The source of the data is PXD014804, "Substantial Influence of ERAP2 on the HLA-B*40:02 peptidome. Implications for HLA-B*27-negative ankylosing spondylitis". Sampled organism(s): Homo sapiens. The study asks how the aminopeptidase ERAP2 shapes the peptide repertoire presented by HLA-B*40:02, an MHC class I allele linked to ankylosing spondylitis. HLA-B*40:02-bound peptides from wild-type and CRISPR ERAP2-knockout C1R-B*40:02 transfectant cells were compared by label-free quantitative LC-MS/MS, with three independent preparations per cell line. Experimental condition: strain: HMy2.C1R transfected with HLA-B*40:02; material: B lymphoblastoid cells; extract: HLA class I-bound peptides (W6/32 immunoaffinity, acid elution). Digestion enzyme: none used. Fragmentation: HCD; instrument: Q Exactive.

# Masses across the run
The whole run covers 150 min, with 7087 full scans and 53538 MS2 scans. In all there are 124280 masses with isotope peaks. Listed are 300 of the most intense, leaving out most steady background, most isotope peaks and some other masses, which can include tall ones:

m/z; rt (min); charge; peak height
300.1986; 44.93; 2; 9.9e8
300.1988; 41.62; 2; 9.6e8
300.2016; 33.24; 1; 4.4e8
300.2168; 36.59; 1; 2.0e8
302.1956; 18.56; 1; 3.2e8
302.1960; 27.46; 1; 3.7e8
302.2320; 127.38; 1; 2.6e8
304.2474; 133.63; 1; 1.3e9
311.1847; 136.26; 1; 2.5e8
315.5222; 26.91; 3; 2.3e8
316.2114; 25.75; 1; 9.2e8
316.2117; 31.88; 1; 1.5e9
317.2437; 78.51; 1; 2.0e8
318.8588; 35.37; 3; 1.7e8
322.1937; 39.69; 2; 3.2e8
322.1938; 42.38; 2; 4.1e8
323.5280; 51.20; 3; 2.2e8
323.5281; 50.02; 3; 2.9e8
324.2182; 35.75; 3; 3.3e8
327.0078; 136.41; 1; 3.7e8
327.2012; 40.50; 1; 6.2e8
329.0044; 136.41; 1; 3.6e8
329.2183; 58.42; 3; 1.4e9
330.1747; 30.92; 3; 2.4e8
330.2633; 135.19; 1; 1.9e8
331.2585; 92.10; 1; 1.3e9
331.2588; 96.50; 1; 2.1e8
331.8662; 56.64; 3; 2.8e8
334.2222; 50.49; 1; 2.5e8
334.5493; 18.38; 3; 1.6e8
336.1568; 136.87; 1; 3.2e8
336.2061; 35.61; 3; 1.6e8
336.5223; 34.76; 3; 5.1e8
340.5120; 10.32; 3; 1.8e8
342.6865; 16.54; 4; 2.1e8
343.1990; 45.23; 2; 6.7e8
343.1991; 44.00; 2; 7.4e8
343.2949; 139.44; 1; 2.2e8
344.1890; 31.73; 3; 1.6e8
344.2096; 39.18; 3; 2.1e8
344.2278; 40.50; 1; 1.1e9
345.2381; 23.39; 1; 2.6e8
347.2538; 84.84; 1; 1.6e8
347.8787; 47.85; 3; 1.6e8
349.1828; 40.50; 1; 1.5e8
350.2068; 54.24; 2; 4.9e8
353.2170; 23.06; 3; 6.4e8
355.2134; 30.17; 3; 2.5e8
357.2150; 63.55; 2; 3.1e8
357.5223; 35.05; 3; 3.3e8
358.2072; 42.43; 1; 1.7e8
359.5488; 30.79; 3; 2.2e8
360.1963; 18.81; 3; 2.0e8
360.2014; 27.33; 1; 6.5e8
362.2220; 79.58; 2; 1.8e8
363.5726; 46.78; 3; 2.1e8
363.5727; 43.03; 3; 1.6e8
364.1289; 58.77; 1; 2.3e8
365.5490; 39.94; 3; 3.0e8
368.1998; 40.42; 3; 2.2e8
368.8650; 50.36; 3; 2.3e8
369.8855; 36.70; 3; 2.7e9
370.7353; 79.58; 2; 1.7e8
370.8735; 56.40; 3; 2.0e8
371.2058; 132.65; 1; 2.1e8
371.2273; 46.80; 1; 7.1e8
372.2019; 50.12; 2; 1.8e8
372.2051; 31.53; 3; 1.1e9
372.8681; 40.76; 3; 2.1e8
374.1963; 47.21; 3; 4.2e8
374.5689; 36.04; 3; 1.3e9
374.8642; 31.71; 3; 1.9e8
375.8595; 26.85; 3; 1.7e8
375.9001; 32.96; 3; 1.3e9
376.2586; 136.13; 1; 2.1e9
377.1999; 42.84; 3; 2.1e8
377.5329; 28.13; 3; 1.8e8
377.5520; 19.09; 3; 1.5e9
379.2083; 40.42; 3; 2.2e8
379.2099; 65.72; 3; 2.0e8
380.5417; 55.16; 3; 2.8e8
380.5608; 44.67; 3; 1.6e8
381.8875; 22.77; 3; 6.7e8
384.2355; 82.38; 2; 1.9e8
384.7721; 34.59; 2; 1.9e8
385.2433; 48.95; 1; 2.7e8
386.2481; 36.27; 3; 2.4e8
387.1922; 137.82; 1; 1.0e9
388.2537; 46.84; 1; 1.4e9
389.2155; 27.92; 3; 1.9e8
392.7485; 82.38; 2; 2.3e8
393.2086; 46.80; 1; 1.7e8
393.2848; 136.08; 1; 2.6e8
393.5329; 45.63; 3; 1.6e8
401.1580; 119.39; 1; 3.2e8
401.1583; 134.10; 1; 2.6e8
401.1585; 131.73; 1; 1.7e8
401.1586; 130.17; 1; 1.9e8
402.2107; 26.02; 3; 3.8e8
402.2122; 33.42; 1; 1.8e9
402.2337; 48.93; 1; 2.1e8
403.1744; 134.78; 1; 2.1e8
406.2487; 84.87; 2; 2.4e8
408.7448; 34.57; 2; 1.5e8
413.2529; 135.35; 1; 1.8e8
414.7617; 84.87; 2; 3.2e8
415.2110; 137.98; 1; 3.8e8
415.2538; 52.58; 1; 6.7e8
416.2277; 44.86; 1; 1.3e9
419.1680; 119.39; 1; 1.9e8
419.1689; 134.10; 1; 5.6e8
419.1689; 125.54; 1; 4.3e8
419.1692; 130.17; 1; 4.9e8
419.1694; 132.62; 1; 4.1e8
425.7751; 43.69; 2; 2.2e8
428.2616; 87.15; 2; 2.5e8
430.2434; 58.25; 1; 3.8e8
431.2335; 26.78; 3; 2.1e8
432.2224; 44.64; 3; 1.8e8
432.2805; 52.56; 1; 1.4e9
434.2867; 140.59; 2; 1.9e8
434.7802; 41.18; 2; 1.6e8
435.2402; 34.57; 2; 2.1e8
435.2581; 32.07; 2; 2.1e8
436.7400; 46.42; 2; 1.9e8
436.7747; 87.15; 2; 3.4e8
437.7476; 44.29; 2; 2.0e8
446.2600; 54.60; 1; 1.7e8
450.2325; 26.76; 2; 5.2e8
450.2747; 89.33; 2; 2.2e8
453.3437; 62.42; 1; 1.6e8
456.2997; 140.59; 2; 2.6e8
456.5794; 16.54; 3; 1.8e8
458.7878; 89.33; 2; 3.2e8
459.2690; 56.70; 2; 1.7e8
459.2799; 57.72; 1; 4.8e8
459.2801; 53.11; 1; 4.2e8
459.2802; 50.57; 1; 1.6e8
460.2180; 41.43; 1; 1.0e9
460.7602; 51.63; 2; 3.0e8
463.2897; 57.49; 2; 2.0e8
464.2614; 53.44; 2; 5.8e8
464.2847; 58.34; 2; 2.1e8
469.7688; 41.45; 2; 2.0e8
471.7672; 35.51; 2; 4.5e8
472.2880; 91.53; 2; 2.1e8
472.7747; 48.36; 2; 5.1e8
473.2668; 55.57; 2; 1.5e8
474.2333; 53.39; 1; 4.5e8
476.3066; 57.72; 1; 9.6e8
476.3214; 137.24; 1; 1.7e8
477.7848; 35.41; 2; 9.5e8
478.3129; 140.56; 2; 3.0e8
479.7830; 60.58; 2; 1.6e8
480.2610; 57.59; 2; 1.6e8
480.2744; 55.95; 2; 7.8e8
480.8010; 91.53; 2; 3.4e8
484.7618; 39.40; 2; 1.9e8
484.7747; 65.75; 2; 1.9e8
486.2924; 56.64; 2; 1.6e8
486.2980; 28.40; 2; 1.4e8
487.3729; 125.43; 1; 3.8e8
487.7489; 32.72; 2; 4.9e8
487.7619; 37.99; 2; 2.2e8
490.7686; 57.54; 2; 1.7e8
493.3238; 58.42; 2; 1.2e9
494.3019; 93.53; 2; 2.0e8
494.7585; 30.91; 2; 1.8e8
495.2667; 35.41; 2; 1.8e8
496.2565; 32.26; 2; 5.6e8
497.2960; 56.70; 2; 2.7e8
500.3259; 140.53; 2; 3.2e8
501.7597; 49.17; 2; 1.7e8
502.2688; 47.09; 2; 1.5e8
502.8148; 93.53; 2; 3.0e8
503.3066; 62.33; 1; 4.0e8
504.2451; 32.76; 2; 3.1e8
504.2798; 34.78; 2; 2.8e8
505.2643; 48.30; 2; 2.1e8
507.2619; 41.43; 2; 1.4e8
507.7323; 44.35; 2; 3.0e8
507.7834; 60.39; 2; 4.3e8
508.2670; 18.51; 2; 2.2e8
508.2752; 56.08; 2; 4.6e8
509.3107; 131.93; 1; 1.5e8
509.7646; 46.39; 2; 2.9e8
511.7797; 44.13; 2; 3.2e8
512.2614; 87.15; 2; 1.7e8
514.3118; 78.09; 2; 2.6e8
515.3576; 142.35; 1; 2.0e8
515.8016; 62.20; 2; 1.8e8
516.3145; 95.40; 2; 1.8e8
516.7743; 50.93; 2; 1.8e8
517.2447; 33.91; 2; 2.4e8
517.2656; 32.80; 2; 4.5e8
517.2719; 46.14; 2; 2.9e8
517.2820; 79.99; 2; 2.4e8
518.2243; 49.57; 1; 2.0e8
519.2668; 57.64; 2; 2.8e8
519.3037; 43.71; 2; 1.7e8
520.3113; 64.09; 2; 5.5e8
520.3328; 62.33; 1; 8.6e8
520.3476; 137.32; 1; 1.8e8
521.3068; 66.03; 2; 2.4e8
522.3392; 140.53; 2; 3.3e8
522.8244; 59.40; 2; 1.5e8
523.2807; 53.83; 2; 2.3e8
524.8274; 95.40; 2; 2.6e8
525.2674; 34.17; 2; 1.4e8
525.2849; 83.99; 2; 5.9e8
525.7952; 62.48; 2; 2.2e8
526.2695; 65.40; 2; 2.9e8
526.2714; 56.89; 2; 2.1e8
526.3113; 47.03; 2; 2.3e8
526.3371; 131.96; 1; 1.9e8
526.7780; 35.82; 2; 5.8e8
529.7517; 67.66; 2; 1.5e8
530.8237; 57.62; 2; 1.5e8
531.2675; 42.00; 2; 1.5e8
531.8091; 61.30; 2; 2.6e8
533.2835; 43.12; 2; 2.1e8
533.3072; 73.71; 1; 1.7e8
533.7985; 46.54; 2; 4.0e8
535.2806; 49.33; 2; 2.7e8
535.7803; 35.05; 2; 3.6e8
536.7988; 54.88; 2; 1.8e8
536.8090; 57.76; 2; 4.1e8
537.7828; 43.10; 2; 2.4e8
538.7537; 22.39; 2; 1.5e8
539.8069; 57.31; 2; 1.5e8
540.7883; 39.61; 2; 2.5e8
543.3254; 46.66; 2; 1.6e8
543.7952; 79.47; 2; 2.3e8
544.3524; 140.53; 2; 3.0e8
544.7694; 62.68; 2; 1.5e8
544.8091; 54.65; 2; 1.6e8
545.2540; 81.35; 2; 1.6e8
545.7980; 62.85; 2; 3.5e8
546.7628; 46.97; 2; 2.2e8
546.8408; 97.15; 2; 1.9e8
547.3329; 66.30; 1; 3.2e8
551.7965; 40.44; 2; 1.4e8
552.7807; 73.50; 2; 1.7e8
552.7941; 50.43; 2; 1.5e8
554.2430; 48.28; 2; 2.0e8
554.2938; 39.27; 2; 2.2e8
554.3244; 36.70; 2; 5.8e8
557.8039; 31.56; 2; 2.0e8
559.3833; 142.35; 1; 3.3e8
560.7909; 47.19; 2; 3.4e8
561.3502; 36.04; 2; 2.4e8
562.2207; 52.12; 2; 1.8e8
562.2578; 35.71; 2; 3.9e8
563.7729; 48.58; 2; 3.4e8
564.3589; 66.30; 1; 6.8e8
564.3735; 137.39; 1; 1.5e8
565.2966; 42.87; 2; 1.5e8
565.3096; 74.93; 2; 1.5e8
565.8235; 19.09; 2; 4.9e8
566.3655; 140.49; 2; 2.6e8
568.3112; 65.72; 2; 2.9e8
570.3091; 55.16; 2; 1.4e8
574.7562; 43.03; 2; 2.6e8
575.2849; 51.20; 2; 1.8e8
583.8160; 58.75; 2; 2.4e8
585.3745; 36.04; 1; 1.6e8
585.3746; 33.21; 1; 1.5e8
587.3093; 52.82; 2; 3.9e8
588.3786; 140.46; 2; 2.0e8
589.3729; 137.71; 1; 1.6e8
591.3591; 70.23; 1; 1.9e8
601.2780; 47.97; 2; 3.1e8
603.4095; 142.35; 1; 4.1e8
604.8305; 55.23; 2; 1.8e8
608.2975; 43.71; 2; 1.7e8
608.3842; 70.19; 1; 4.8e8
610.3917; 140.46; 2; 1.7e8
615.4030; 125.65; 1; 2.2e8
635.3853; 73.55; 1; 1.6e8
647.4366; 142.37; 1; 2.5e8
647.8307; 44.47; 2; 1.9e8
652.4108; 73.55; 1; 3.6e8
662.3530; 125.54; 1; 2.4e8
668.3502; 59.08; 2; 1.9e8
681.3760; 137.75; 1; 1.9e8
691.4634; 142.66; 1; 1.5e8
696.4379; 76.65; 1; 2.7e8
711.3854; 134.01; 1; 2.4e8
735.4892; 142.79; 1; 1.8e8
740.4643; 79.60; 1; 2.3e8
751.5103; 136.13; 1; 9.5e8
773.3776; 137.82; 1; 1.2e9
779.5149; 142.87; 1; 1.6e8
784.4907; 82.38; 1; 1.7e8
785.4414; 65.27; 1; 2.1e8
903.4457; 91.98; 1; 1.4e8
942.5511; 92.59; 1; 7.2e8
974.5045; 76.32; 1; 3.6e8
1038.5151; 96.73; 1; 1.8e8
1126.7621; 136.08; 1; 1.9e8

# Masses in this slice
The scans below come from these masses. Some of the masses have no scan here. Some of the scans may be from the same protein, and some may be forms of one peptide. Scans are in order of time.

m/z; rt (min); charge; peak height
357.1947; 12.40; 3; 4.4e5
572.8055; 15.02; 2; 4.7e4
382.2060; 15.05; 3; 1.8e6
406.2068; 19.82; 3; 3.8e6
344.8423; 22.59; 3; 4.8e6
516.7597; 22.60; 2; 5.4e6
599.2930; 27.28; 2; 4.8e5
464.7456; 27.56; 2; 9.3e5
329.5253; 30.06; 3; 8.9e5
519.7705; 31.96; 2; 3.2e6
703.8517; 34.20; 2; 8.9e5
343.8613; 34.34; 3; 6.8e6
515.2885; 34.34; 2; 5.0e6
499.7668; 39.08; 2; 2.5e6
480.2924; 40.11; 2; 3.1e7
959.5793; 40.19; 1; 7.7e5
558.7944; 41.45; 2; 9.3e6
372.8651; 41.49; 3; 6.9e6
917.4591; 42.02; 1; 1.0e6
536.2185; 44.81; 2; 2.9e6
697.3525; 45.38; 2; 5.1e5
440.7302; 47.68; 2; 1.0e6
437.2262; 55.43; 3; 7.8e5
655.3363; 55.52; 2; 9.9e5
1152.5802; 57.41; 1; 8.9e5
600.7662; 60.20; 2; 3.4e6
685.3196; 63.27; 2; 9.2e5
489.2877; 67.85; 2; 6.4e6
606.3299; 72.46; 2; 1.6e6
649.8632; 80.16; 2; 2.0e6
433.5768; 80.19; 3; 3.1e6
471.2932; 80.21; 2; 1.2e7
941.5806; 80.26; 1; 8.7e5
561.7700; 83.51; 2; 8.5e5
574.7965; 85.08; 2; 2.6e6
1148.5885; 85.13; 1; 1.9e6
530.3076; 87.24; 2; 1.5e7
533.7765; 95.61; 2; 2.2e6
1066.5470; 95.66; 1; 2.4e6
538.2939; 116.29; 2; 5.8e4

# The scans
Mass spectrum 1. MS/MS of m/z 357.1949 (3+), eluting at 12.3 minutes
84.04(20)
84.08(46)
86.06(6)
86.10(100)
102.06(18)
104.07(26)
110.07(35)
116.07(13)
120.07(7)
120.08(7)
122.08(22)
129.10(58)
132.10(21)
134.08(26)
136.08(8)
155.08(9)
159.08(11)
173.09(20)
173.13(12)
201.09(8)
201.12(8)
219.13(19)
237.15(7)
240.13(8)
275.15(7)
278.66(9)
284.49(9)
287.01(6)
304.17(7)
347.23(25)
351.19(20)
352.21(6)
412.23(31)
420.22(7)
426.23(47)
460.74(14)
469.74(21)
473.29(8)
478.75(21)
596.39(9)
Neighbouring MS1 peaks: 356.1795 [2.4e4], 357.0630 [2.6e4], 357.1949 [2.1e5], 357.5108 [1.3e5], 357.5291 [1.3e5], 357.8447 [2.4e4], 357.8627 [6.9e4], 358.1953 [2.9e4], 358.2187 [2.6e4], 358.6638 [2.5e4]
Best candidate: AERKASAHSI
Est. probability: 0.90
Annotated peaks: 132.10 [y1] | 219.13 [y2] | 201.09 [b2] | 278.66 [b5^2] | 426.23 [b8^2] | 469.74 [b9^2] | 201.12 [y2-H2O] | 460.74 [b9-H2O^2] | 173.09 [a2] | 351.19 [precursor-H2O^3] | 159.08 [internal AS] | 84.04 [immonium E-H2O] | 84.08 [immonium K-NH3] | 86.10 [immonium L/I] | 102.06 [immonium E] | 110.07 [immonium H]

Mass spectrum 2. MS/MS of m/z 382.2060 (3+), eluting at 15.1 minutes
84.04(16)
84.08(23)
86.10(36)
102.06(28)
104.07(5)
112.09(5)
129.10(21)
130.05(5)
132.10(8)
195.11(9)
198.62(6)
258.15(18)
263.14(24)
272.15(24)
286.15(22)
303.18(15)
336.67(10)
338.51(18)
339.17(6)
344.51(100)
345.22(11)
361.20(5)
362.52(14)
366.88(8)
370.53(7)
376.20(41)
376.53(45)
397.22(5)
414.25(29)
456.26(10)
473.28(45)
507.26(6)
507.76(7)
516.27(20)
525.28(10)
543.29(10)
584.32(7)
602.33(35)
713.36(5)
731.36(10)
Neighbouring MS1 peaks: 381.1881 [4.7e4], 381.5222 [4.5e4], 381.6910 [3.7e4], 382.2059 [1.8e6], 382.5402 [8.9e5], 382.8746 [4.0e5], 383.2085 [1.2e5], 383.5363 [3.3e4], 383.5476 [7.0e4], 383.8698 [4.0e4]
Best candidate: REKEEQRGL
Est. probability: 0.99
Annotated peaks: 132.10 [y1] | 345.22 [y3] | 473.28 [y4] | 602.33 [y5] | 731.36 [y6] | 286.15 [b2] | 414.25 [b3] | 543.29 [b4] | 272.15 [b4^2] | 336.67 [b5^2] | 507.26 [b8^2] | 456.26 [y4-NH3] | 584.32 [y5-H2O] | 713.36 [y6-H2O] | 397.22 [b3-NH3] | 198.62 [b3-H2O^2] | 525.28 [b4-H2O] | 263.14 [b4-H2O^2] | 376.20 [precursor-H2O^3] | 376.53 [precursor-NH3^3] | 84.04 [immonium E-H2O] | 84.08 [immonium K-NH3] | 86.10 [immonium L/I] | 102.06 [immonium E] | 112.09 [immonium R-NH3] | 507.76 [b8^2 isotope]

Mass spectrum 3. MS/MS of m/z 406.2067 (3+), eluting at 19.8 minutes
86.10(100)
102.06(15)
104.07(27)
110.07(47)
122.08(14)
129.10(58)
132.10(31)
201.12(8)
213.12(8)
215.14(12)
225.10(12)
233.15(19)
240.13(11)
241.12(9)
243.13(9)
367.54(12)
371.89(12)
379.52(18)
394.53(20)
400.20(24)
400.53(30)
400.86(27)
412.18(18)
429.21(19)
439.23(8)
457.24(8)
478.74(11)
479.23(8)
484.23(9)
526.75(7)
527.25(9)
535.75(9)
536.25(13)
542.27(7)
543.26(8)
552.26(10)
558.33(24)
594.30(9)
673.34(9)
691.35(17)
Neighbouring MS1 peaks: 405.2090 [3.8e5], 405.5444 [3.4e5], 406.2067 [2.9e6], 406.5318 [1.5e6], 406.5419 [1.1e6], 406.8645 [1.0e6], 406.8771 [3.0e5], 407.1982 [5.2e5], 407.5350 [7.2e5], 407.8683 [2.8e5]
Best candidate: KENGPPHSHTL
Est. probability: 0.99
Annotated peaks: 132.10 [y1] | 233.15 [y2] | 457.24 [y4] | 594.30 [y5] | 691.35 [y6] | 429.21 [b4] | 543.26 [b10^2] | 215.14 [y2-H2O] | 439.23 [y4-H2O] | 673.34 [y6-H2O] | 535.75 [y10-H2O^2] | 536.25 [y10-NH3^2] | 240.13 [b2-H2O] | 241.12 [b2-NH3] | 412.18 [b4-NH3] | 484.23 [b9-NH3^2] | 400.20 [precursor-H2O^3] | 400.53 [precursor-NH3^3] | 225.10 [internal HS] | 86.10 [immonium L/I] | 102.06 [immonium E] | 110.07 [immonium H]

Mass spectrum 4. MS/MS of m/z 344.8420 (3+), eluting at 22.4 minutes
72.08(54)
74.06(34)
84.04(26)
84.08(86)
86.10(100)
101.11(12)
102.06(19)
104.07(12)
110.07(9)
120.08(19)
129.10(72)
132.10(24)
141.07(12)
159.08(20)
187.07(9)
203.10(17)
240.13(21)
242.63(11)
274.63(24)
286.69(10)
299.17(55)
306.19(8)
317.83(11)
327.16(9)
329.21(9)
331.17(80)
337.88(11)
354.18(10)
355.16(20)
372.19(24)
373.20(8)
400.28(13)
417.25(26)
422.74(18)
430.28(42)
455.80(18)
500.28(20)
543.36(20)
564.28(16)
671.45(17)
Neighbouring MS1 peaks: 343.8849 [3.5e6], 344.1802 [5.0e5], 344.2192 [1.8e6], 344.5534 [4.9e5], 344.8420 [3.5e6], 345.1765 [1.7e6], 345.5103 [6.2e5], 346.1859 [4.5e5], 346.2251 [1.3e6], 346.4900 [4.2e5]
Best candidate: KENPM(ox)REL
Est. probability: 0.99
Annotated peaks: 132.10 [y1] | 417.25 [y3] | 564.28 [y4] | 331.17 [y5^2] | 372.19 [b3] | 500.28 [y4-CH4SO] | 299.17 [y5-CH4SO^2] | 240.13 [b2-H2O] | 354.18 [b3-H2O] | 355.16 [b3-NH3] | 101.11 [a1] | 84.04 [immonium E-H2O] | 84.08 [immonium K-NH3] | 86.10 [immonium L/I] | 102.06 [immonium E]

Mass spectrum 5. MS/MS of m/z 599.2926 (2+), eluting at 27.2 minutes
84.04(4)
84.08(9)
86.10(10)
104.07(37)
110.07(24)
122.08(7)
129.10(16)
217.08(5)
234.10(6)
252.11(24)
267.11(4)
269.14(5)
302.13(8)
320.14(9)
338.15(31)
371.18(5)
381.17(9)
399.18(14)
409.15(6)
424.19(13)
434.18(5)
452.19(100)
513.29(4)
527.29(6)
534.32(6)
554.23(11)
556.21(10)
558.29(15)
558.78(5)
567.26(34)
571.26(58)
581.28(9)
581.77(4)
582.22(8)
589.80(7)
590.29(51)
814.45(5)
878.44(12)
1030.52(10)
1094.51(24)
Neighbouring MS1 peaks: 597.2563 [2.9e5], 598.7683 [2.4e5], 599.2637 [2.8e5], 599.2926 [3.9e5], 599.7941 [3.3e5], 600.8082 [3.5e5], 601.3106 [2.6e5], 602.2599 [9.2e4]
Best candidate: unassigned

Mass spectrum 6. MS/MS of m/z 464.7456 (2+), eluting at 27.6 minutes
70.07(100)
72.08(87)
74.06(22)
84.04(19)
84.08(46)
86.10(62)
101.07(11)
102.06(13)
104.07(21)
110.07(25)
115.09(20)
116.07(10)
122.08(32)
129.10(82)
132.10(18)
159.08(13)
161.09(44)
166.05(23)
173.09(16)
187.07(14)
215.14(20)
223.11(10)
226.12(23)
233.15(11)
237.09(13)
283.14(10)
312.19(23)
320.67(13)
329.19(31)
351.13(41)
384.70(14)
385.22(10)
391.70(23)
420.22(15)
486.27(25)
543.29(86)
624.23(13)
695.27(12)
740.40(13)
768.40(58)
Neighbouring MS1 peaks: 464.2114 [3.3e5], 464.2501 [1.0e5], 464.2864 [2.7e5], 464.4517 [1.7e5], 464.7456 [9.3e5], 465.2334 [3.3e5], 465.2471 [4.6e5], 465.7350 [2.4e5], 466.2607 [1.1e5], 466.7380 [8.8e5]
Best candidate: RDITGPQAA
Est. probability: 0.99
Annotated peaks: 161.09 [y2] | 385.22 [b3] | 486.27 [b4] | 543.29 [b5] | 320.67 [b6^2] | 768.40 [b7] | 384.70 [b7^2] | 420.22 [b8^2] | 740.40 [a7] | 283.14 [internal GPQ] | 70.07 [immonium P] | 74.06 [immonium T] | 84.04 [immonium Q-NH3] | 86.10 [immonium L/I] | 101.07 [immonium Q]

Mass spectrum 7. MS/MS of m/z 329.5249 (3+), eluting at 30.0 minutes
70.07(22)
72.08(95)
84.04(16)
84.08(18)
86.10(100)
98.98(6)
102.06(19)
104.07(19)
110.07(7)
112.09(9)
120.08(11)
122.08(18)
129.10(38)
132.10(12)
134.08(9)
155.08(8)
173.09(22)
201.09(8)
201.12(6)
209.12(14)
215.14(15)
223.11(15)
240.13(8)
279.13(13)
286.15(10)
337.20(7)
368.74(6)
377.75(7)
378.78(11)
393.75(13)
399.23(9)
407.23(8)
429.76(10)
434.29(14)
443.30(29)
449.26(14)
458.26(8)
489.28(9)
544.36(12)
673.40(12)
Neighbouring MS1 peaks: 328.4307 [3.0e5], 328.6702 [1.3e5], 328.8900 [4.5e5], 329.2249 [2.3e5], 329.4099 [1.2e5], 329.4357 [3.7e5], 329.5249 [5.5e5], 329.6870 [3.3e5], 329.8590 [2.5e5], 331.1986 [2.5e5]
Best candidate: AEIEKQRL
Est. probability: 0.95
Annotated peaks: 132.10 [y1] | 544.36 [y4] | 673.40 [y5] | 337.20 [y5^2] | 393.75 [y6^2] | 458.26 [y7^2] | 201.09 [b2] | 399.23 [y3-NH3] | 449.26 [y7-H2O^2] | 173.09 [a2] | 84.04 [immonium E-H2O] | 84.08 [immonium K-NH3] | 86.10 [immonium L/I] | 102.06 [immonium E] | 112.09 [immonium R-NH3]

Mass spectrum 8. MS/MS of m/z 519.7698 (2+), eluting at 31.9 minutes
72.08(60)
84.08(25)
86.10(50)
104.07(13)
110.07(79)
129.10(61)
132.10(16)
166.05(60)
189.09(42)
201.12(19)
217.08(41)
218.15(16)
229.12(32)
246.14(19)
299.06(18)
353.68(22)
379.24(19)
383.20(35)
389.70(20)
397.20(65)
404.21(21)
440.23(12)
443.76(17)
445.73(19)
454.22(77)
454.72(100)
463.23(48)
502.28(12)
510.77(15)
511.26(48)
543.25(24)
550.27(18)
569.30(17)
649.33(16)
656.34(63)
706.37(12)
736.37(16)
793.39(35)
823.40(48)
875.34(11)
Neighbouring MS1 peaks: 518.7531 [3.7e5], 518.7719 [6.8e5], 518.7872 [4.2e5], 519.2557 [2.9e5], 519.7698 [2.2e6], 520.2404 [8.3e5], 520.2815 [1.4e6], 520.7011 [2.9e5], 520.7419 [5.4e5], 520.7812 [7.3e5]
Best candidate: REQELHNL
Est. probability: 0.98
Annotated peaks: 132.10 [y1] | 246.14 [y2] | 383.20 [y3] | 543.25 [b4] | 656.34 [b5] | 793.39 [b6] | 397.20 [b6^2] | 454.22 [b7^2] | 229.12 [y2-NH3] | 736.37 [y6-NH3] | 510.77 [precursor-H2O^2] | 86.10 [immonium L/I] | 110.07 [immonium H]

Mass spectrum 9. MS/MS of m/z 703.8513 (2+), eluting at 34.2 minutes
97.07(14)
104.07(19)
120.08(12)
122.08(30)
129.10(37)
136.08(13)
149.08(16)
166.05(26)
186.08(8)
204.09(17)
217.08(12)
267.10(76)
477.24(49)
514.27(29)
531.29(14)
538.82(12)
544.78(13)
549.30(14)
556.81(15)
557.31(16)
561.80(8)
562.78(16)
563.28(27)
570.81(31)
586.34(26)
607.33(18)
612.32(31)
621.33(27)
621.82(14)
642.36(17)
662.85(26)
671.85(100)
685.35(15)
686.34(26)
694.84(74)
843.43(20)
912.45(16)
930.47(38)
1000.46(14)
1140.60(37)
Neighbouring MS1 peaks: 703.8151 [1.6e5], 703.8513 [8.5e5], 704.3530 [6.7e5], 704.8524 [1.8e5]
Best candidate: RELDKSNSPLTM(ox)
Est. probability: 0.99
Annotated peaks: 166.05 [y1] | 267.10 [y2] | 477.24 [y4] | 514.27 [b4] | 642.36 [b5] | 843.43 [b7] | 930.47 [b8] | 1140.60 [b10] | 570.81 [b10^2] | 621.33 [b11^2] | 912.45 [b8-H2O] | 561.80 [b10-H2O^2] | 612.32 [b11-H2O^2] | 671.85 [precursor-CH4SO^2] | 694.84 [precursor-H2O^2]

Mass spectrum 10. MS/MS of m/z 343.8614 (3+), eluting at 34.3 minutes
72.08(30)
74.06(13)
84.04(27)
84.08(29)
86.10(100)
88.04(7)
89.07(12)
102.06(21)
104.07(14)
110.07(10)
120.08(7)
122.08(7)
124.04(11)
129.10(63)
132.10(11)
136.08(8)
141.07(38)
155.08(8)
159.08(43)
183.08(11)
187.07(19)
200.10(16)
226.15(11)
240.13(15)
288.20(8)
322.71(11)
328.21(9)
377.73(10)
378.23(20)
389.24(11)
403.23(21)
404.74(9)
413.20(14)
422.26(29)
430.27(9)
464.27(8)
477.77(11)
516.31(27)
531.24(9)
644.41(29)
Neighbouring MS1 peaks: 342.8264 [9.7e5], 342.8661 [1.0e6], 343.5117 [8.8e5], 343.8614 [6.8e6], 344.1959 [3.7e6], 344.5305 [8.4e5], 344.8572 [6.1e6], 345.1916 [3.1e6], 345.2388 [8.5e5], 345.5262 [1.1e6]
Best candidate: GEAQKIDRL
Est. probability: 0.90
Other candidates: GEAQKVERL [0.05]
Annotated peaks for the first candidate: 132.10 [y1] | 288.20 [y2] | 403.23 [y3] | 516.31 [y4] | 644.41 [y5] | 322.71 [y5^2] | 422.26 [y7^2] | 187.07 [b2] | 377.73 [y6-H2O^2] | 378.23 [y6-NH3^2] | 477.77 [y8-H2O^2] | 159.08 [a2] | 200.10 [internal AQ] | 84.04 [immonium E-H2O] | 84.08 [immonium K-NH3] | 86.10 [immonium L/I] | 88.04 [immonium D] | 102.06 [immonium E]

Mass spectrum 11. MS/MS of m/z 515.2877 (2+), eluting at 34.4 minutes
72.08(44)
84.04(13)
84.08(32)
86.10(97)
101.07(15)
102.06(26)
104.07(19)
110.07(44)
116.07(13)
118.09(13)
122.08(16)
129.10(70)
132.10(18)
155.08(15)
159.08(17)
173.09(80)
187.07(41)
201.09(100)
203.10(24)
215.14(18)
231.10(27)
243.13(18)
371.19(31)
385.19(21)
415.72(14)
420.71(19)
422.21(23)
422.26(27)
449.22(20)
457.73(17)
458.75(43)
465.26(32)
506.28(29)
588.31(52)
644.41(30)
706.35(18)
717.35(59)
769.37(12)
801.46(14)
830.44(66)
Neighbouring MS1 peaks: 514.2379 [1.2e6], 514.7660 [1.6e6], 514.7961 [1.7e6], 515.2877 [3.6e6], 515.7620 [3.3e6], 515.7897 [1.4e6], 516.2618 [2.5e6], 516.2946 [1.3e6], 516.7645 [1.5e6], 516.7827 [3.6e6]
Same neutral mass as scan 10, in a different charge state and at about the same time. The peaks in common include that scan's b2, y1, y5 and y7^2.
Best candidate: GEAQKIDRL
Est. probability: 0.85
Annotated peaks: 132.10 [y1] | 644.41 [y5] | 422.26 [y7^2] | 187.07 [b2] | 159.08 [a2] | 506.28 [precursor-H2O^2] | 84.04 [immonium E-H2O] | 84.08 [immonium K-NH3] | 86.10 [immonium L/I] | 101.07 [immonium Q] | 102.06 [immonium E]

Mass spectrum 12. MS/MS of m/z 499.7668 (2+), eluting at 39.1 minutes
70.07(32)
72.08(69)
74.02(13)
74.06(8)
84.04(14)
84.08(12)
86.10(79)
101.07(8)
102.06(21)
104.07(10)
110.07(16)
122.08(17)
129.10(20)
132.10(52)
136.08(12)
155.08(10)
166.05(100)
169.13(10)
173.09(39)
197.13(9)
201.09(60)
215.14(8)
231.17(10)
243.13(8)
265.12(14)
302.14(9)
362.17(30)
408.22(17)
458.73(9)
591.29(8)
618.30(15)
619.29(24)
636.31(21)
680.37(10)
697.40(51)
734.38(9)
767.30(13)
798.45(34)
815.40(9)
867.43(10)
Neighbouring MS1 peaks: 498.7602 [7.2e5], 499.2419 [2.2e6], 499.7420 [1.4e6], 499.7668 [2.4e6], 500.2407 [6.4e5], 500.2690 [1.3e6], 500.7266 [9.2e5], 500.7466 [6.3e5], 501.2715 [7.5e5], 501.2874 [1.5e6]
Best candidate: AETPRPSQL
Est. probability: 0.90
Annotated peaks: 132.10 [y1] | 697.40 [y6] | 798.45 [y7] | 201.09 [b2] | 302.14 [b3] | 867.43 [b8] | 243.13 [y2-NH3] | 680.37 [y6-NH3] | 173.09 [a2] | 70.07 [immonium P] | 74.06 [immonium T] | 84.04 [immonium E-H2O] | 86.10 [immonium L/I] | 101.07 [immonium Q] | 102.06 [immonium E]

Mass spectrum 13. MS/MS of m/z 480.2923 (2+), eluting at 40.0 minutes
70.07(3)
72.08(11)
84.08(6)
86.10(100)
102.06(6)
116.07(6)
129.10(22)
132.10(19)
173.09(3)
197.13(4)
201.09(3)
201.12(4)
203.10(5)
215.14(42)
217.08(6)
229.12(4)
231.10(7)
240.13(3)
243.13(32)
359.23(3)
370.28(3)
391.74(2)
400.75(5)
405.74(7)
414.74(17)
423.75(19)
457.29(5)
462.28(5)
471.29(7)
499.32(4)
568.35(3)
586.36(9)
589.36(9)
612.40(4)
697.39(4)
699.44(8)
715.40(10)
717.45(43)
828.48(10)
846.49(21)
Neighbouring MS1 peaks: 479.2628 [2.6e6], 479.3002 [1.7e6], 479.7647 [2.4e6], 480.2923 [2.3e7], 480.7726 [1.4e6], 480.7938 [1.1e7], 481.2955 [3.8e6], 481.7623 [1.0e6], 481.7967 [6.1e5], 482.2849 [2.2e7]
Best candidate: LEKKLSEL
Est. probability: 0.75
Other candidates: LEKKLSEI [0.10]; IEKLKSEL [0.05]
Annotated peaks for the first candidate: 132.10 [y1] | 589.36 [y5] | 717.45 [y6] | 359.23 [y6^2] | 846.49 [y7] | 423.75 [y7^2] | 243.13 [b2] | 499.32 [b4] | 612.40 [b5] | 699.44 [b6] | 828.48 [b7] | 414.74 [b7^2] | 405.74 [b7-H2O^2] | 215.14 [a2] | 471.29 [precursor-H2O^2] | 201.12 [internal LS] | 217.08 [internal SE] | 370.28 [internal KKL] | 84.08 [immonium K-NH3] | 86.10 [immonium L/I] | 102.06 [immonium E]

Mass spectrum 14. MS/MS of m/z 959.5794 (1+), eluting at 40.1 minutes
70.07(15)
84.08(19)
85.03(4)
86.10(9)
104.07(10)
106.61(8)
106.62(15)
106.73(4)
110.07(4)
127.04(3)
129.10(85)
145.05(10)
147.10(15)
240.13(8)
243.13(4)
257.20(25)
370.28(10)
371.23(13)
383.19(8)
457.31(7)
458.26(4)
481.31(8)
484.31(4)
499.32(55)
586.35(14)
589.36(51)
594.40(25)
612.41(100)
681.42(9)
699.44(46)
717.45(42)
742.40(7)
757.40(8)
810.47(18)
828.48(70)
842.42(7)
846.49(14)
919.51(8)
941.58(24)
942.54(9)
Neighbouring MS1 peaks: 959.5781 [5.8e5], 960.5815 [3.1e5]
Best candidate: LEKKLSEL
Est. probability: 0.85
Other candidates: LEKKLSEI [0.10]
Annotated peaks for the first candidate: 589.36 [y5] | 717.45 [y6] | 846.49 [y7] | 243.13 [b2] | 371.23 [b3] | 499.32 [b4] | 612.41 [b5] | 699.44 [b6] | 828.48 [b7] | 481.31 [b4-H2O] | 594.40 [b5-H2O] | 681.42 [b6-H2O] | 810.47 [b7-H2O] | 257.20 [internal KK] | 370.28 [internal KKL] | 457.31 [internal KKLS] | 458.26 [internal KLSE] | 84.08 [immonium K-NH3] | 86.10 [immonium L/I]

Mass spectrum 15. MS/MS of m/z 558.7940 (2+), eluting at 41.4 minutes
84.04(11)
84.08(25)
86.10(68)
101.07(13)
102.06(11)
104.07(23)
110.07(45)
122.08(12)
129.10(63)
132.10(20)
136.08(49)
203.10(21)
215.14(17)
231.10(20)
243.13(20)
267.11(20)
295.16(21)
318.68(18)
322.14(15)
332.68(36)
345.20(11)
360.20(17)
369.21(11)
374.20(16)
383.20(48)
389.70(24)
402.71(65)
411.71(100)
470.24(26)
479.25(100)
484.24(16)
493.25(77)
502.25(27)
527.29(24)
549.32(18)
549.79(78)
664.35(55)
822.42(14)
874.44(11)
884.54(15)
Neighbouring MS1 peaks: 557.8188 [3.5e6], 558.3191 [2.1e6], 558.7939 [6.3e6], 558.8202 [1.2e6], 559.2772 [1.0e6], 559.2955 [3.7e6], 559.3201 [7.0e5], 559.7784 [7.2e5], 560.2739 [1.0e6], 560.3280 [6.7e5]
Best candidate: RELAGHTGYL
Est. probability: 0.99
Annotated peaks: 132.10 [y1] | 295.16 [y2] | 527.29 [b5] | 664.35 [b6] | 332.68 [b6^2] | 383.20 [b7^2] | 822.42 [b8] | 411.71 [b8^2] | 493.25 [b9^2] | 374.20 [b7-H2O^2] | 402.71 [b8-H2O^2] | 484.24 [b9-H2O^2] | 549.79 [precursor-H2O^2] | 215.14 [internal EL-CO] | 243.13 [internal EL] | 322.14 [internal TGY] | 84.04 [immonium E-H2O] | 86.10 [immonium L/I] | 102.06 [immonium E] | 110.07 [immonium H] | 136.08 [immonium Y]

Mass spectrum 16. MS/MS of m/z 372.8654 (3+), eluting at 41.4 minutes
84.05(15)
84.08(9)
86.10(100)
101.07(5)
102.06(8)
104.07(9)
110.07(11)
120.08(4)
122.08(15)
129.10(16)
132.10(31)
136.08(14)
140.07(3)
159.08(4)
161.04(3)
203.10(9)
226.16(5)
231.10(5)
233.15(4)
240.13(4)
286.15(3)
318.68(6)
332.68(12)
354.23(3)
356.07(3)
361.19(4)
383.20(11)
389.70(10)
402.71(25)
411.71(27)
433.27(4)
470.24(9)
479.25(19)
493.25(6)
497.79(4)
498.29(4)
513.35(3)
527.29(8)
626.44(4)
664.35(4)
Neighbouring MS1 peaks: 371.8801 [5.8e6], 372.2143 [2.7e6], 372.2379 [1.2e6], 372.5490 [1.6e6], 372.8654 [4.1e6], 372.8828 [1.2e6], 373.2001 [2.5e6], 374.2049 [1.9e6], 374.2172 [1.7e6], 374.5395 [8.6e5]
The same neutral mass as scan 15, at another charge and at about the same time. Recurring here: scan 15's b5, b6, b6^2, b7^2, b8^2, b9^2 and y1.
Best candidate: RELAGHTGYL
Est. probability: 0.99
Annotated peaks: 132.10 [y1] | 286.15 [b2] | 527.29 [b5] | 664.35 [b6] | 332.68 [b6^2] | 383.20 [b7^2] | 411.71 [b8^2] | 493.25 [b9^2] | 402.71 [b8-H2O^2] | 159.08 [internal TG] | 84.05 [immonium E-H2O] | 86.10 [immonium L/I] | 102.06 [immonium E] | 110.07 [immonium H] | 136.08 [immonium Y]

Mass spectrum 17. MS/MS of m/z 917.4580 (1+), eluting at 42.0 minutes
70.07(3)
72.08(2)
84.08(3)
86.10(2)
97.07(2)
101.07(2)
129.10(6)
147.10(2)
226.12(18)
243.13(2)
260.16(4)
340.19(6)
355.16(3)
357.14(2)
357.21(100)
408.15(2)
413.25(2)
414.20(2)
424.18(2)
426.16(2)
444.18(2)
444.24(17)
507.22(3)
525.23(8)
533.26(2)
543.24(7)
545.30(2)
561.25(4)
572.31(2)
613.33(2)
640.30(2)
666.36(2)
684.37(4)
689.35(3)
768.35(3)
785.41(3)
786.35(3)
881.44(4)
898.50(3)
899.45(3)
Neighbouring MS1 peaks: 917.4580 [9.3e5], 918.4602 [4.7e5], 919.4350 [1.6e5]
Best candidate: VEGSTSPQI
Est. probability: 0.99
Annotated peaks: 260.16 [y2] | 357.21 [y3] | 444.24 [y4] | 545.30 [y5] | 689.35 [y7] | 561.25 [b6] | 355.16 [b4-H2O] | 543.24 [b6-H2O] | 768.35 [b8-H2O] | 533.26 [a6] | 899.45 [precursor-H2O] | 226.12 [internal PQ] | 414.20 [internal TSPQ] | 70.07 [immonium P] | 72.08 [immonium V] | 86.10 [immonium L/I] | 101.07 [immonium Q]

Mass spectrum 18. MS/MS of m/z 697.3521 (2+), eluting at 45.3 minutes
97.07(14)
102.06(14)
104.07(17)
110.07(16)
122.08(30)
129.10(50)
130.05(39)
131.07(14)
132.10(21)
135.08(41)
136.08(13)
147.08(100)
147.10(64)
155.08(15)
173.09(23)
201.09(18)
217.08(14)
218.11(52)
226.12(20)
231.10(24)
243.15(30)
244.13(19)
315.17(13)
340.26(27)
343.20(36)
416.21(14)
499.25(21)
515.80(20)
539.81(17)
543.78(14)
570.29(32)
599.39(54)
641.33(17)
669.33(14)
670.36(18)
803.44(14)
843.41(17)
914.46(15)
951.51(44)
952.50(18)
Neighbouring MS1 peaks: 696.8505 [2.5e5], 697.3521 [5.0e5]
Best candidate: none found

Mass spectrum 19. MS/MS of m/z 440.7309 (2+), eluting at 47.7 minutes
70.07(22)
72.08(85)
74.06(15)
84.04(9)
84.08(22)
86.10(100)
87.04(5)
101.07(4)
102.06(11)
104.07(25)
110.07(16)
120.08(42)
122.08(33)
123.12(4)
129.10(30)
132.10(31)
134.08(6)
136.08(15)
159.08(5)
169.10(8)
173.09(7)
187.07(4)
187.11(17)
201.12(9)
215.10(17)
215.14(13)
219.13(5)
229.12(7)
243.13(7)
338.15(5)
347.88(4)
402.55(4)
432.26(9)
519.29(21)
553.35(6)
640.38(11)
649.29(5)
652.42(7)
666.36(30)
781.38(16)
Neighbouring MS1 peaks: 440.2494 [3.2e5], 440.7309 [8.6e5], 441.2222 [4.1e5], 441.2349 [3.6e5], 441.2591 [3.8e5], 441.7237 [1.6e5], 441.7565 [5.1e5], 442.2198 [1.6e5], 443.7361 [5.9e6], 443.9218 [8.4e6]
Best candidate: VDFSGRTV
Est. probability: 0.98
Annotated peaks: 219.13 [y2] | 432.26 [y4] | 519.29 [y5] | 666.36 [y6] | 781.38 [y7] | 215.10 [b2] | 201.12 [y2-H2O] | 187.11 [a2] | 72.08 [immonium V] | 74.06 [immonium T] | 120.08 [immonium F]

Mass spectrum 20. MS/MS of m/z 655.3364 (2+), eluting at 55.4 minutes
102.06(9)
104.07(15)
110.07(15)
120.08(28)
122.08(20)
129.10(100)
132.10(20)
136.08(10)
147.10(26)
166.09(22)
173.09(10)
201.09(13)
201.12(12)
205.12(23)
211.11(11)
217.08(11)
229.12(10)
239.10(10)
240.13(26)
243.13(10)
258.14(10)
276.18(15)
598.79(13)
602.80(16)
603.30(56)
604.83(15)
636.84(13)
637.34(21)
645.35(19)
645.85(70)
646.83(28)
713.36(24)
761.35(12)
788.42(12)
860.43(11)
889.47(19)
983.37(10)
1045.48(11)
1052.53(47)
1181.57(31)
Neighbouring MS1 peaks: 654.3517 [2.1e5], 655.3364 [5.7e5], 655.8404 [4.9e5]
Best candidate: KEYTEEIERL
Est. probability: 0.99
Annotated peaks: 132.10 [y1] | 788.42 [y6] | 889.47 [y7] | 1052.53 [y8] | 1181.57 [y9] | 258.14 [b2] | 240.13 [b2-H2O] | 646.83 [precursor-NH3^2] | 102.06 [immonium E] | 136.08 [immonium Y]

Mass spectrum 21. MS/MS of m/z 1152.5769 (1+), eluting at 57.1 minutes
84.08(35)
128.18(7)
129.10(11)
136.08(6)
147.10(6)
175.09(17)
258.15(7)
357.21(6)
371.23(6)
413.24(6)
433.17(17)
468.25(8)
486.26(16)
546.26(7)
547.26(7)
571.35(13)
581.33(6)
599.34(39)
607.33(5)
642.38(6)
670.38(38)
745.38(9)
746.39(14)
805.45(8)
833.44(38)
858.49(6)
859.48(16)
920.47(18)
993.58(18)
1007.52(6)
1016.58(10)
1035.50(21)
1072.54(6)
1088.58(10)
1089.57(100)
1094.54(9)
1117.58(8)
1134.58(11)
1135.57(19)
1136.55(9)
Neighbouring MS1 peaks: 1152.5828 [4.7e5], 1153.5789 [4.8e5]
Best candidate: KEVEIAYSDV
Est. probability: 0.99
Annotated peaks: 258.15 [b2] | 357.21 [b3] | 486.26 [b4] | 599.34 [b5] | 670.38 [b6] | 833.44 [b7] | 920.47 [b8] | 1035.50 [b9] | 581.33 [b5-H2O] | 571.35 [a5] | 642.38 [a6] | 805.45 [a7] | 1134.58 [precursor-H2O] | 413.24 [internal VEIA] | 84.08 [immonium K-NH3] | 136.08 [immonium Y]

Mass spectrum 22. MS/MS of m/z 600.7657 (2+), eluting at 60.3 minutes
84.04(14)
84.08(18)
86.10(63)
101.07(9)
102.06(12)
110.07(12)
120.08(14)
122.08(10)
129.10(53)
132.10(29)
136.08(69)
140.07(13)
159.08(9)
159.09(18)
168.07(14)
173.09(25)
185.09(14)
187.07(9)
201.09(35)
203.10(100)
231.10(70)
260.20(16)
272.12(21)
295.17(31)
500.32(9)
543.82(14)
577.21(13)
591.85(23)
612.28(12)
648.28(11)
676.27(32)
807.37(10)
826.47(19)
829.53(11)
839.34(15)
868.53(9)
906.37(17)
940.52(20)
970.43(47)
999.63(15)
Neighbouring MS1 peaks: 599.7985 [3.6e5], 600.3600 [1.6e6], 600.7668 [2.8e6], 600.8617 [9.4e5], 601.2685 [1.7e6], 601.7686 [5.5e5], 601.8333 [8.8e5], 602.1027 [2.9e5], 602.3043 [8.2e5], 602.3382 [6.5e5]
Best candidate: TEYM(ox)EHVYL
Est. probability: 0.99
Annotated peaks: 132.10 [y1] | 295.17 [y2] | 807.37 [y6] | 970.43 [y7] | 231.10 [b2] | 906.37 [b7] | 203.10 [a2] | 577.21 [internal YM(ox)EH] | 84.04 [immonium E-H2O] | 86.10 [immonium L/I] | 102.06 [immonium E] | 110.07 [immonium H] | 136.08 [immonium Y]

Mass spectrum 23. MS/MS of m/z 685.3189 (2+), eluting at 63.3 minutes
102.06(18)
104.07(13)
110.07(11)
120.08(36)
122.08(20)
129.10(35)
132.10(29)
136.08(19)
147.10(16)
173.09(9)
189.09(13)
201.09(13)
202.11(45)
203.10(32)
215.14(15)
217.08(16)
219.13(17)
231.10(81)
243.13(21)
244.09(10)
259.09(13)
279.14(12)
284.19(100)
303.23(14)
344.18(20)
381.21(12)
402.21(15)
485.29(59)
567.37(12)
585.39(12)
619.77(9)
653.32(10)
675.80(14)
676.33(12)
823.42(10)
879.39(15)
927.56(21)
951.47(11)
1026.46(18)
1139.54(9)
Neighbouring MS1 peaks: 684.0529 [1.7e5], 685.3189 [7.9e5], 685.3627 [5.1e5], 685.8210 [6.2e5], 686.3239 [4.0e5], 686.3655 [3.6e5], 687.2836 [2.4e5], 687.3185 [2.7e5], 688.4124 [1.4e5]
Best candidate: TELFM(ox)DNKNEL
Est. probability: 0.90
Annotated peaks: 132.10 [y1] | 879.39 [y7] | 1026.46 [y8] | 1139.54 [y9] | 231.10 [b2] | 344.18 [b3] | 619.77 [b10^2] | 243.13 [y2-H2O] | 203.10 [a2] | 653.32 [precursor-CH4SO^2] | 102.06 [immonium E] | 120.08 [immonium F]

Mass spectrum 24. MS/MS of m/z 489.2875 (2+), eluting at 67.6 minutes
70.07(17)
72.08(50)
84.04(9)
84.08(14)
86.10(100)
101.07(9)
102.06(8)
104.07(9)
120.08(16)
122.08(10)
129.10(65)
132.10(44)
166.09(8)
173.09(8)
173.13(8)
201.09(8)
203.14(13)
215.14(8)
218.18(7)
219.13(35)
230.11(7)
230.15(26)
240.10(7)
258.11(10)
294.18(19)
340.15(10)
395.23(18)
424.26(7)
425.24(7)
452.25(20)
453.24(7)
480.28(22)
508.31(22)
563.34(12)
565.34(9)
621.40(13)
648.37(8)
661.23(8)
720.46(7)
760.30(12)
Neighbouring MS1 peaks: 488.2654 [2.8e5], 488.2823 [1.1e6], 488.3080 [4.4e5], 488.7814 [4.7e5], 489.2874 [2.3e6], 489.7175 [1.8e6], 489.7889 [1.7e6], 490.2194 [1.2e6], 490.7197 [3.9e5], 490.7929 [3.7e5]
Best candidate: QEVIITKF
Est. probability: 0.99
Annotated peaks: 166.09 [y1] | 294.18 [y2] | 395.23 [y3] | 508.31 [y4] | 621.40 [y5] | 720.46 [y6] | 258.11 [b2] | 240.10 [b2-H2O] | 340.15 [b3-NH3] | 452.25 [b4-H2O] | 453.24 [b4-NH3] | 565.34 [b5-H2O] | 101.07 [a1] | 230.11 [a2] | 480.28 [precursor-H2O^2] | 215.14 [internal IT] | 230.15 [internal TK] | 72.08 [immonium V] | 84.04 [immonium E-H2O] | 84.08 [immonium K-NH3] | 86.10 [immonium L/I] | 102.06 [immonium E] | 120.08 [immonium F]

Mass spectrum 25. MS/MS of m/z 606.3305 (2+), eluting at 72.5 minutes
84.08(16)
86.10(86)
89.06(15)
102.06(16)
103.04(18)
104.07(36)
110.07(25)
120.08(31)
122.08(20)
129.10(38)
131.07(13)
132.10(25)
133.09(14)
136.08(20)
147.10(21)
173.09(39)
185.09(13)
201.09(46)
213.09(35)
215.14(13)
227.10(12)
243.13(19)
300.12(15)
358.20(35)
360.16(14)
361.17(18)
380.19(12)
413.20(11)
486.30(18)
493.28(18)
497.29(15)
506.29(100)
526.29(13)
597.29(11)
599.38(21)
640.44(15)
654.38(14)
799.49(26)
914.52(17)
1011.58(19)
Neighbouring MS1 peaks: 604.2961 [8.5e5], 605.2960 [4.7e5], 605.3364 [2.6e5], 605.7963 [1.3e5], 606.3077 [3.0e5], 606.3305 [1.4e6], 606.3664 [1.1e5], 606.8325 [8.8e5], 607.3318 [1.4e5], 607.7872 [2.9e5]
Best candidate: AEPDSILKPEL
Est. probability: 0.99
Annotated peaks: 132.10 [y1] | 358.20 [y3] | 486.30 [y4] | 599.38 [y5] | 799.49 [y7] | 914.52 [y8] | 1011.58 [y9] | 506.29 [y9^2] | 201.09 [b2] | 243.13 [y2-H2O] | 497.29 [y9-H2O^2] | 173.09 [a2] | 185.09 [internal PD-CO] | 213.09 [internal PD] | 227.10 [internal EP] | 300.12 [internal PDS] | 413.20 [internal PDSI] | 526.29 [internal PDSIL] | 654.38 [internal PDSILK] | 84.08 [immonium K-NH3] | 86.10 [immonium L/I] | 102.06 [immonium E]

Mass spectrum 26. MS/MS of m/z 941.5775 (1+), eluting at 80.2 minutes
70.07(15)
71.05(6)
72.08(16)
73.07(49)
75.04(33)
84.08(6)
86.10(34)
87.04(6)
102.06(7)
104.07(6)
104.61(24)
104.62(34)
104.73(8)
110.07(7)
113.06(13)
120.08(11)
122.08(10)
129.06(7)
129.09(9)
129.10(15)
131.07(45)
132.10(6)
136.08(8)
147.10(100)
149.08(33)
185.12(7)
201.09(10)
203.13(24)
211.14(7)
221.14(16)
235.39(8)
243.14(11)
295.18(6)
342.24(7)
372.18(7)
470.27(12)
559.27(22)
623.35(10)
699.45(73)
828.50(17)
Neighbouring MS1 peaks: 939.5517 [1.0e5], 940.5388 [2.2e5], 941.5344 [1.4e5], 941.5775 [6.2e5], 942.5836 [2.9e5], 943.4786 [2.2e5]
Best candidate: LEARGILGL
Est. probability: 0.98
Annotated peaks: 132.10 [y1] | 699.45 [y7] | 828.50 [y8] | 243.14 [b2] | 470.27 [b4] | 623.35 [b6-NH3] | 86.10 [immonium L/I] | 102.06 [immonium E]

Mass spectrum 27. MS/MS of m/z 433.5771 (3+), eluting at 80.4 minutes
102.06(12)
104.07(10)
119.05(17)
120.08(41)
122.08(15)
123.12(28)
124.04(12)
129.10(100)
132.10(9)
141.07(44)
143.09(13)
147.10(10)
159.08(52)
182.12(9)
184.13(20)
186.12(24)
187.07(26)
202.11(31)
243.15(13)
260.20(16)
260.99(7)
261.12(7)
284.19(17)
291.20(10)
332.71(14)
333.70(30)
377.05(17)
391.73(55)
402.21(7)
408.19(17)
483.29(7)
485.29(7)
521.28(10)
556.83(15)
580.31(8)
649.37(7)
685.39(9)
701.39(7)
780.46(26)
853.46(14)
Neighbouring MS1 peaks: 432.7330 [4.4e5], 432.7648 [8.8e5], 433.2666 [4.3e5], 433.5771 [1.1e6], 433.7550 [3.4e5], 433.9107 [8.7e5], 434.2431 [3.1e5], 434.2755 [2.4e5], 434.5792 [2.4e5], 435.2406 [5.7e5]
Best candidate: GEFGKPYFIKL
Est. probability: 0.99
Annotated peaks: 132.10 [y1] | 260.20 [y2] | 780.46 [y6] | 483.29 [y8^2] | 556.83 [y9^2] | 187.07 [b2] | 333.70 [y5-NH3^2] | 159.08 [a2] | 408.19 [internal PYF] | 521.28 [internal PYFI] | 649.37 [internal PYFIK] | 102.06 [immonium E] | 120.08 [immonium F]

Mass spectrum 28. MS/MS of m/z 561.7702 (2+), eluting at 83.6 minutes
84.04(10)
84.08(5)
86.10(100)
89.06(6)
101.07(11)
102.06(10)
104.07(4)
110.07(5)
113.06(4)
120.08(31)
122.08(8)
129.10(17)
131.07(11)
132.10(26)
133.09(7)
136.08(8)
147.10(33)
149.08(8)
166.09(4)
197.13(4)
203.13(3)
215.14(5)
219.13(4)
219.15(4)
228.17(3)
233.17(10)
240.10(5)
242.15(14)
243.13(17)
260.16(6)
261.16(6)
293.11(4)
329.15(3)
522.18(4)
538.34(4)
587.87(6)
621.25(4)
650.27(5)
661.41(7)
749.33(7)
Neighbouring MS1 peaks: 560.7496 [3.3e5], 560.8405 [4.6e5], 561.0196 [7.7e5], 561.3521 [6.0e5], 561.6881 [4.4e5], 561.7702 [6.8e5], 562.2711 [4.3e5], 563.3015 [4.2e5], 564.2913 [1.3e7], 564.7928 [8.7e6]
Best candidate: YENDVLEQL
Est. probability: 0.99
Annotated peaks: 132.10 [y1] | 260.16 [y2] | 293.11 [b2] | 522.18 [b4] | 621.25 [b5] | 242.15 [y2-H2O] | 243.13 [y2-NH3] | 329.15 [internal NDV] | 84.04 [immonium E-H2O] | 86.10 [immonium L/I] | 101.07 [immonium Q] | 102.06 [immonium E] | 136.08 [immonium Y]

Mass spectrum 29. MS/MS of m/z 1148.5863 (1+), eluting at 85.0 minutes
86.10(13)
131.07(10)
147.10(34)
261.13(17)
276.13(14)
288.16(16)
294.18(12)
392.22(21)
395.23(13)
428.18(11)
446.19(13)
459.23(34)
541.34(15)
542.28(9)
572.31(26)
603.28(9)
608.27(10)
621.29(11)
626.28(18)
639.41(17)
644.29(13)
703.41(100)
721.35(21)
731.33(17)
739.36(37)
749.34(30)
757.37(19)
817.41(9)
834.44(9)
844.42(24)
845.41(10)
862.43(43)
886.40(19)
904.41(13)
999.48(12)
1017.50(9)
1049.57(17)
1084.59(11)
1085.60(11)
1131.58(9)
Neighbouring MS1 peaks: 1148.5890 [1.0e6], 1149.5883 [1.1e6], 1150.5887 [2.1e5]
Best candidate: TEAGSPTIM(ox)LL
Est. probability: 0.99
Annotated peaks: 392.22 [y3] | 703.41 [y6] | 446.19 [b5] | 644.29 [b7] | 757.37 [b8] | 904.41 [b9] | 1017.50 [b10] | 639.41 [y6-CH4SO] | 428.18 [b5-H2O] | 626.28 [b7-H2O] | 739.36 [b8-H2O] | 886.40 [b9-H2O] | 999.48 [b10-H2O] | 1084.59 [precursor-CH4SO] | 459.23 [internal PTIM(ox)] | 572.31 [internal PTIM(ox)L] | 86.10 [immonium L/I] | 1085.60 [precursor-CH4SO isotope]

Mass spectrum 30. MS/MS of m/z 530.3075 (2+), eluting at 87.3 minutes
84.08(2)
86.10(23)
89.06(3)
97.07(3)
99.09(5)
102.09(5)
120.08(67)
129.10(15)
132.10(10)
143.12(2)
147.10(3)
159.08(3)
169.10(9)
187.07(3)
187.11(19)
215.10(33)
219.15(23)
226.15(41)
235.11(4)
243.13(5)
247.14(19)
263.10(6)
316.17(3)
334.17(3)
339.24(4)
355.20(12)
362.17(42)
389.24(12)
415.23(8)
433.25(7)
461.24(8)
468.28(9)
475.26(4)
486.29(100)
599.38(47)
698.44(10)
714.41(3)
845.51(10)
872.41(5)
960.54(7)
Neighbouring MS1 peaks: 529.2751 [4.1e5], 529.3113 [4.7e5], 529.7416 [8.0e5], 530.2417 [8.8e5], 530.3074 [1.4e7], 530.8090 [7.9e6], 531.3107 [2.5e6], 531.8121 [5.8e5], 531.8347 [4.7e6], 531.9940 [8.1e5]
Best candidate: VDFVIPKEL
Est. probability: 0.99
Annotated peaks: 132.10 [y1] | 389.24 [y3] | 486.29 [y4] | 599.38 [y5] | 698.44 [y6] | 845.51 [y7] | 960.54 [y8] | 215.10 [b2] | 362.17 [b3] | 461.24 [b4] | 243.13 [y2-H2O] | 468.28 [y4-H2O] | 187.11 [a2] | 334.17 [a3] | 433.25 [a4] | 219.15 [internal FV-CO] | 226.15 [internal PK] | 235.11 [internal DF-CO] | 247.14 [internal FV] | 263.10 [internal DF] | 339.24 [internal IPK] | 355.20 [internal PKE] | 475.26 [internal DFVI] | 84.08 [immonium K-NH3] | 86.10 [immonium L/I] | 120.08 [immonium F]

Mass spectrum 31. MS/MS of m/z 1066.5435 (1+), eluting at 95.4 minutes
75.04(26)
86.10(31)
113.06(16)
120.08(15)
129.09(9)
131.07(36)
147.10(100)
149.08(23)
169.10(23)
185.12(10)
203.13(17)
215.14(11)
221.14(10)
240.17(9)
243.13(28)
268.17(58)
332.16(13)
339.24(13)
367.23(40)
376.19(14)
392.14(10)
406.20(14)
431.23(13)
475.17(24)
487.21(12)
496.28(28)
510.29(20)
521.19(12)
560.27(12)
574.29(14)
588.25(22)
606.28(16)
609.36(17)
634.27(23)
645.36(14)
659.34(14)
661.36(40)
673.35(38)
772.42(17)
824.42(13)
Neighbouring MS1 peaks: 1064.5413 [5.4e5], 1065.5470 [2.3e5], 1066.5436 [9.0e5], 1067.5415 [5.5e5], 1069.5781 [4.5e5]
Best candidate: LEYPAVVEF
Est. probability: 0.99
Annotated peaks: 661.36 [y6] | 824.42 [y7] | 243.13 [b2] | 406.20 [b3] | 574.29 [b5] | 673.35 [b6] | 772.42 [b7] | 376.19 [y3-H2O] | 215.14 [a2] | 645.36 [a6] | 268.17 [internal PAV] | 332.16 [internal YPA] | 367.23 [internal PAVV] | 431.23 [internal YPAV] | 496.28 [internal PAVVE] | 86.10 [immonium L/I] | 120.08 [immonium F]

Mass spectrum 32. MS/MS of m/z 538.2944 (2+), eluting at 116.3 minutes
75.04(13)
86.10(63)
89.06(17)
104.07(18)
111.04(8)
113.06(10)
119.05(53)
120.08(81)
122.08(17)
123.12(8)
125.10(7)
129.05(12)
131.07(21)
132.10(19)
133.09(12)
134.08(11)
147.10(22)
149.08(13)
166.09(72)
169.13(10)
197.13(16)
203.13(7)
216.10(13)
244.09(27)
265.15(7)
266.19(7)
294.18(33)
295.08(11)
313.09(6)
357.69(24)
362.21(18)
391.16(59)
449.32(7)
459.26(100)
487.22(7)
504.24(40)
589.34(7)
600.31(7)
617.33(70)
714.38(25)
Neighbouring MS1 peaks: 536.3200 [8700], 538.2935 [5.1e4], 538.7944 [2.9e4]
Best candidate: NEFLLPPVF
Est. probability: 0.99
Annotated peaks: 166.09 [y1] | 265.15 [y2] | 362.21 [y3] | 459.26 [y4] | 244.09 [b2] | 391.16 [b3] | 504.24 [b4] | 617.33 [b5] | 714.38 [b6] | 487.22 [b4-NH3] | 600.31 [b5-NH3] | 216.10 [a2] | 589.34 [a5] | 169.13 [internal PV-CO] | 197.13 [internal PV] | 294.18 [internal PPV] | 86.10 [immonium L/I] | 120.08 [immonium F]

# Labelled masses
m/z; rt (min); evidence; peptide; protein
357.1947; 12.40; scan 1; AERKASAHSI; KIF11
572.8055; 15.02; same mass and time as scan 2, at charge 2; REKEEQRGL; UBXN6
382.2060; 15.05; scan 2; REKEEQRGL; UBXN6
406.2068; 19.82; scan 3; KENGPPHSHTL; CDC6
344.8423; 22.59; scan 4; KENPM(ox)REL; RPL11
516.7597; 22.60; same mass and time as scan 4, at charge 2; KENPM(ox)REL; RPL11
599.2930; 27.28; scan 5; no label; -
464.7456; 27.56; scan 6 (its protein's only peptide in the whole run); RDITGPQAA; LIME1 (rests on one peptide)
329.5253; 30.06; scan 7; AEIEKQRL; ARFGEF2
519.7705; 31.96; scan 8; REQELHNL; KIF11
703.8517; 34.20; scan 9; RELDKSNSPLTM(ox); POLR3A
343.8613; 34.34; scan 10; GEAQKIDRL; ARFGEF2 (or a close relative)
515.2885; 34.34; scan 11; GEAQKIDRL; ARFGEF2 (or a close relative)
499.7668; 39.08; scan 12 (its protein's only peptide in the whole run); AETPRPSQL; SIPA1L3 (rests on one peptide)
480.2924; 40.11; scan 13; LEKKLSEL (I or L uncertain); RPRD1A (or a close relative)
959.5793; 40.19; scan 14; LEKKLSEL; RPRD1A (or a close relative)
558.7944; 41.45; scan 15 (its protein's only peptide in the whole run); RELAGHTGYL; GNB1 (rests on one peptide)
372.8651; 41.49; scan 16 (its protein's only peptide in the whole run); RELAGHTGYL; GNB1 (rests on one peptide)
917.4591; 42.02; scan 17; VEGSTSPQI; CSDE1
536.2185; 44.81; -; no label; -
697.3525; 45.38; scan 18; no label; -
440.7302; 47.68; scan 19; VDFSGRTV; POLR3A
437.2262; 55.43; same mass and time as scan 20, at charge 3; KEYTEEIERL; KIF11
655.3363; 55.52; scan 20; KEYTEEIERL; KIF11
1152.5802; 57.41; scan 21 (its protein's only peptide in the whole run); KEVEIAYSDV; CLIC4 (rests on one peptide)
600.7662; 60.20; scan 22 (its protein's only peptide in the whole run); TEYM(ox)EHVYL; OSBPL2 (rests on one peptide)
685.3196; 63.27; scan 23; TELFM(ox)DNKNEL; KIF11
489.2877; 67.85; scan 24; QEVIITKF; HLTF
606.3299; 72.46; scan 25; AEPDSILKPEL; UBXN6
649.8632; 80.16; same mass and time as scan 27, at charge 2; GEFGKPYFIKL; UNG
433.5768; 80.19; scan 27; GEFGKPYFIKL; UNG
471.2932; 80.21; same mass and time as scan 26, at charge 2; LEARGILGL; CDC6
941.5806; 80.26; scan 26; LEARGILGL; CDC6
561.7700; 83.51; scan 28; YENDVLEQL; RPRD1A
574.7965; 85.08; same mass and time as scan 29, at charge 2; TEAGSPTIM(ox)LL; HLTF
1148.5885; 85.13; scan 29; TEAGSPTIM(ox)LL; HLTF
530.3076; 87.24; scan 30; VDFVIPKEL; CSDE1
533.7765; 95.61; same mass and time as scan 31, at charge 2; LEYPAVVEF; UPF3A
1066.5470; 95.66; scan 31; LEYPAVVEF; UPF3A
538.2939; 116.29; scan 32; NEFLLPPVF; ZMYM2

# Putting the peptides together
- Scans 1, 8, 20 and 23: 4 peptides of Kinesin-like protein KIF11 (KIF11, P52732). These scans cover residues 31-40, 376-385, 437-447 and 840-847 of its 1056 residues.
- Scans 2 and 25: 2 peptides of UBX domain-containing protein 6 (UBXN6, Q9BZV1). These scans cover residues 323-331 and 423-433 of its 441 residues.
- Scans 3 and 26: 2 peptides of Cell division control protein 6 homolog (CDC6, Q99741). These scans cover residues 81-91 and 513-521 of its 560 residues.
- Scans 7, 10 and 11: 2 peptides of Brefeldin A-inhibited guanine nucleotide-exchange protein 2 (ARFGEF2, Q9Y6D5). These scans cover residues 45-52 and 737-745 of its 1785 residues. 1 of the peptides could also come from a close relative.
- Scans 9 and 19: 2 peptides of DNA-directed RNA polymerase III subunit RPC1 (POLR3A, O14802). These scans cover residues 361-368 and 769-780 of its 1390 residues.
- Scans 13, 14 and 28: 2 peptides of Regulation of nuclear pre-mRNA domain-containing protein 1A (RPRD1A, Q96P16). These scans cover residues 9-16 and 117-125 of its 312 residues. 1 of the peptides could also come from a close relative.
- Scans 17 and 30: 2 peptides of Cold shock domain-containing protein E1 (CSDE1, O75534). These scans cover residues 289-297 and 477-485 of its 798 residues.
- Scans 24 and 29: 2 peptides of Helicase-like transcription factor (HLTF, Q14527). These scans cover residues 900-910 and 953-960 of its 1009 residues.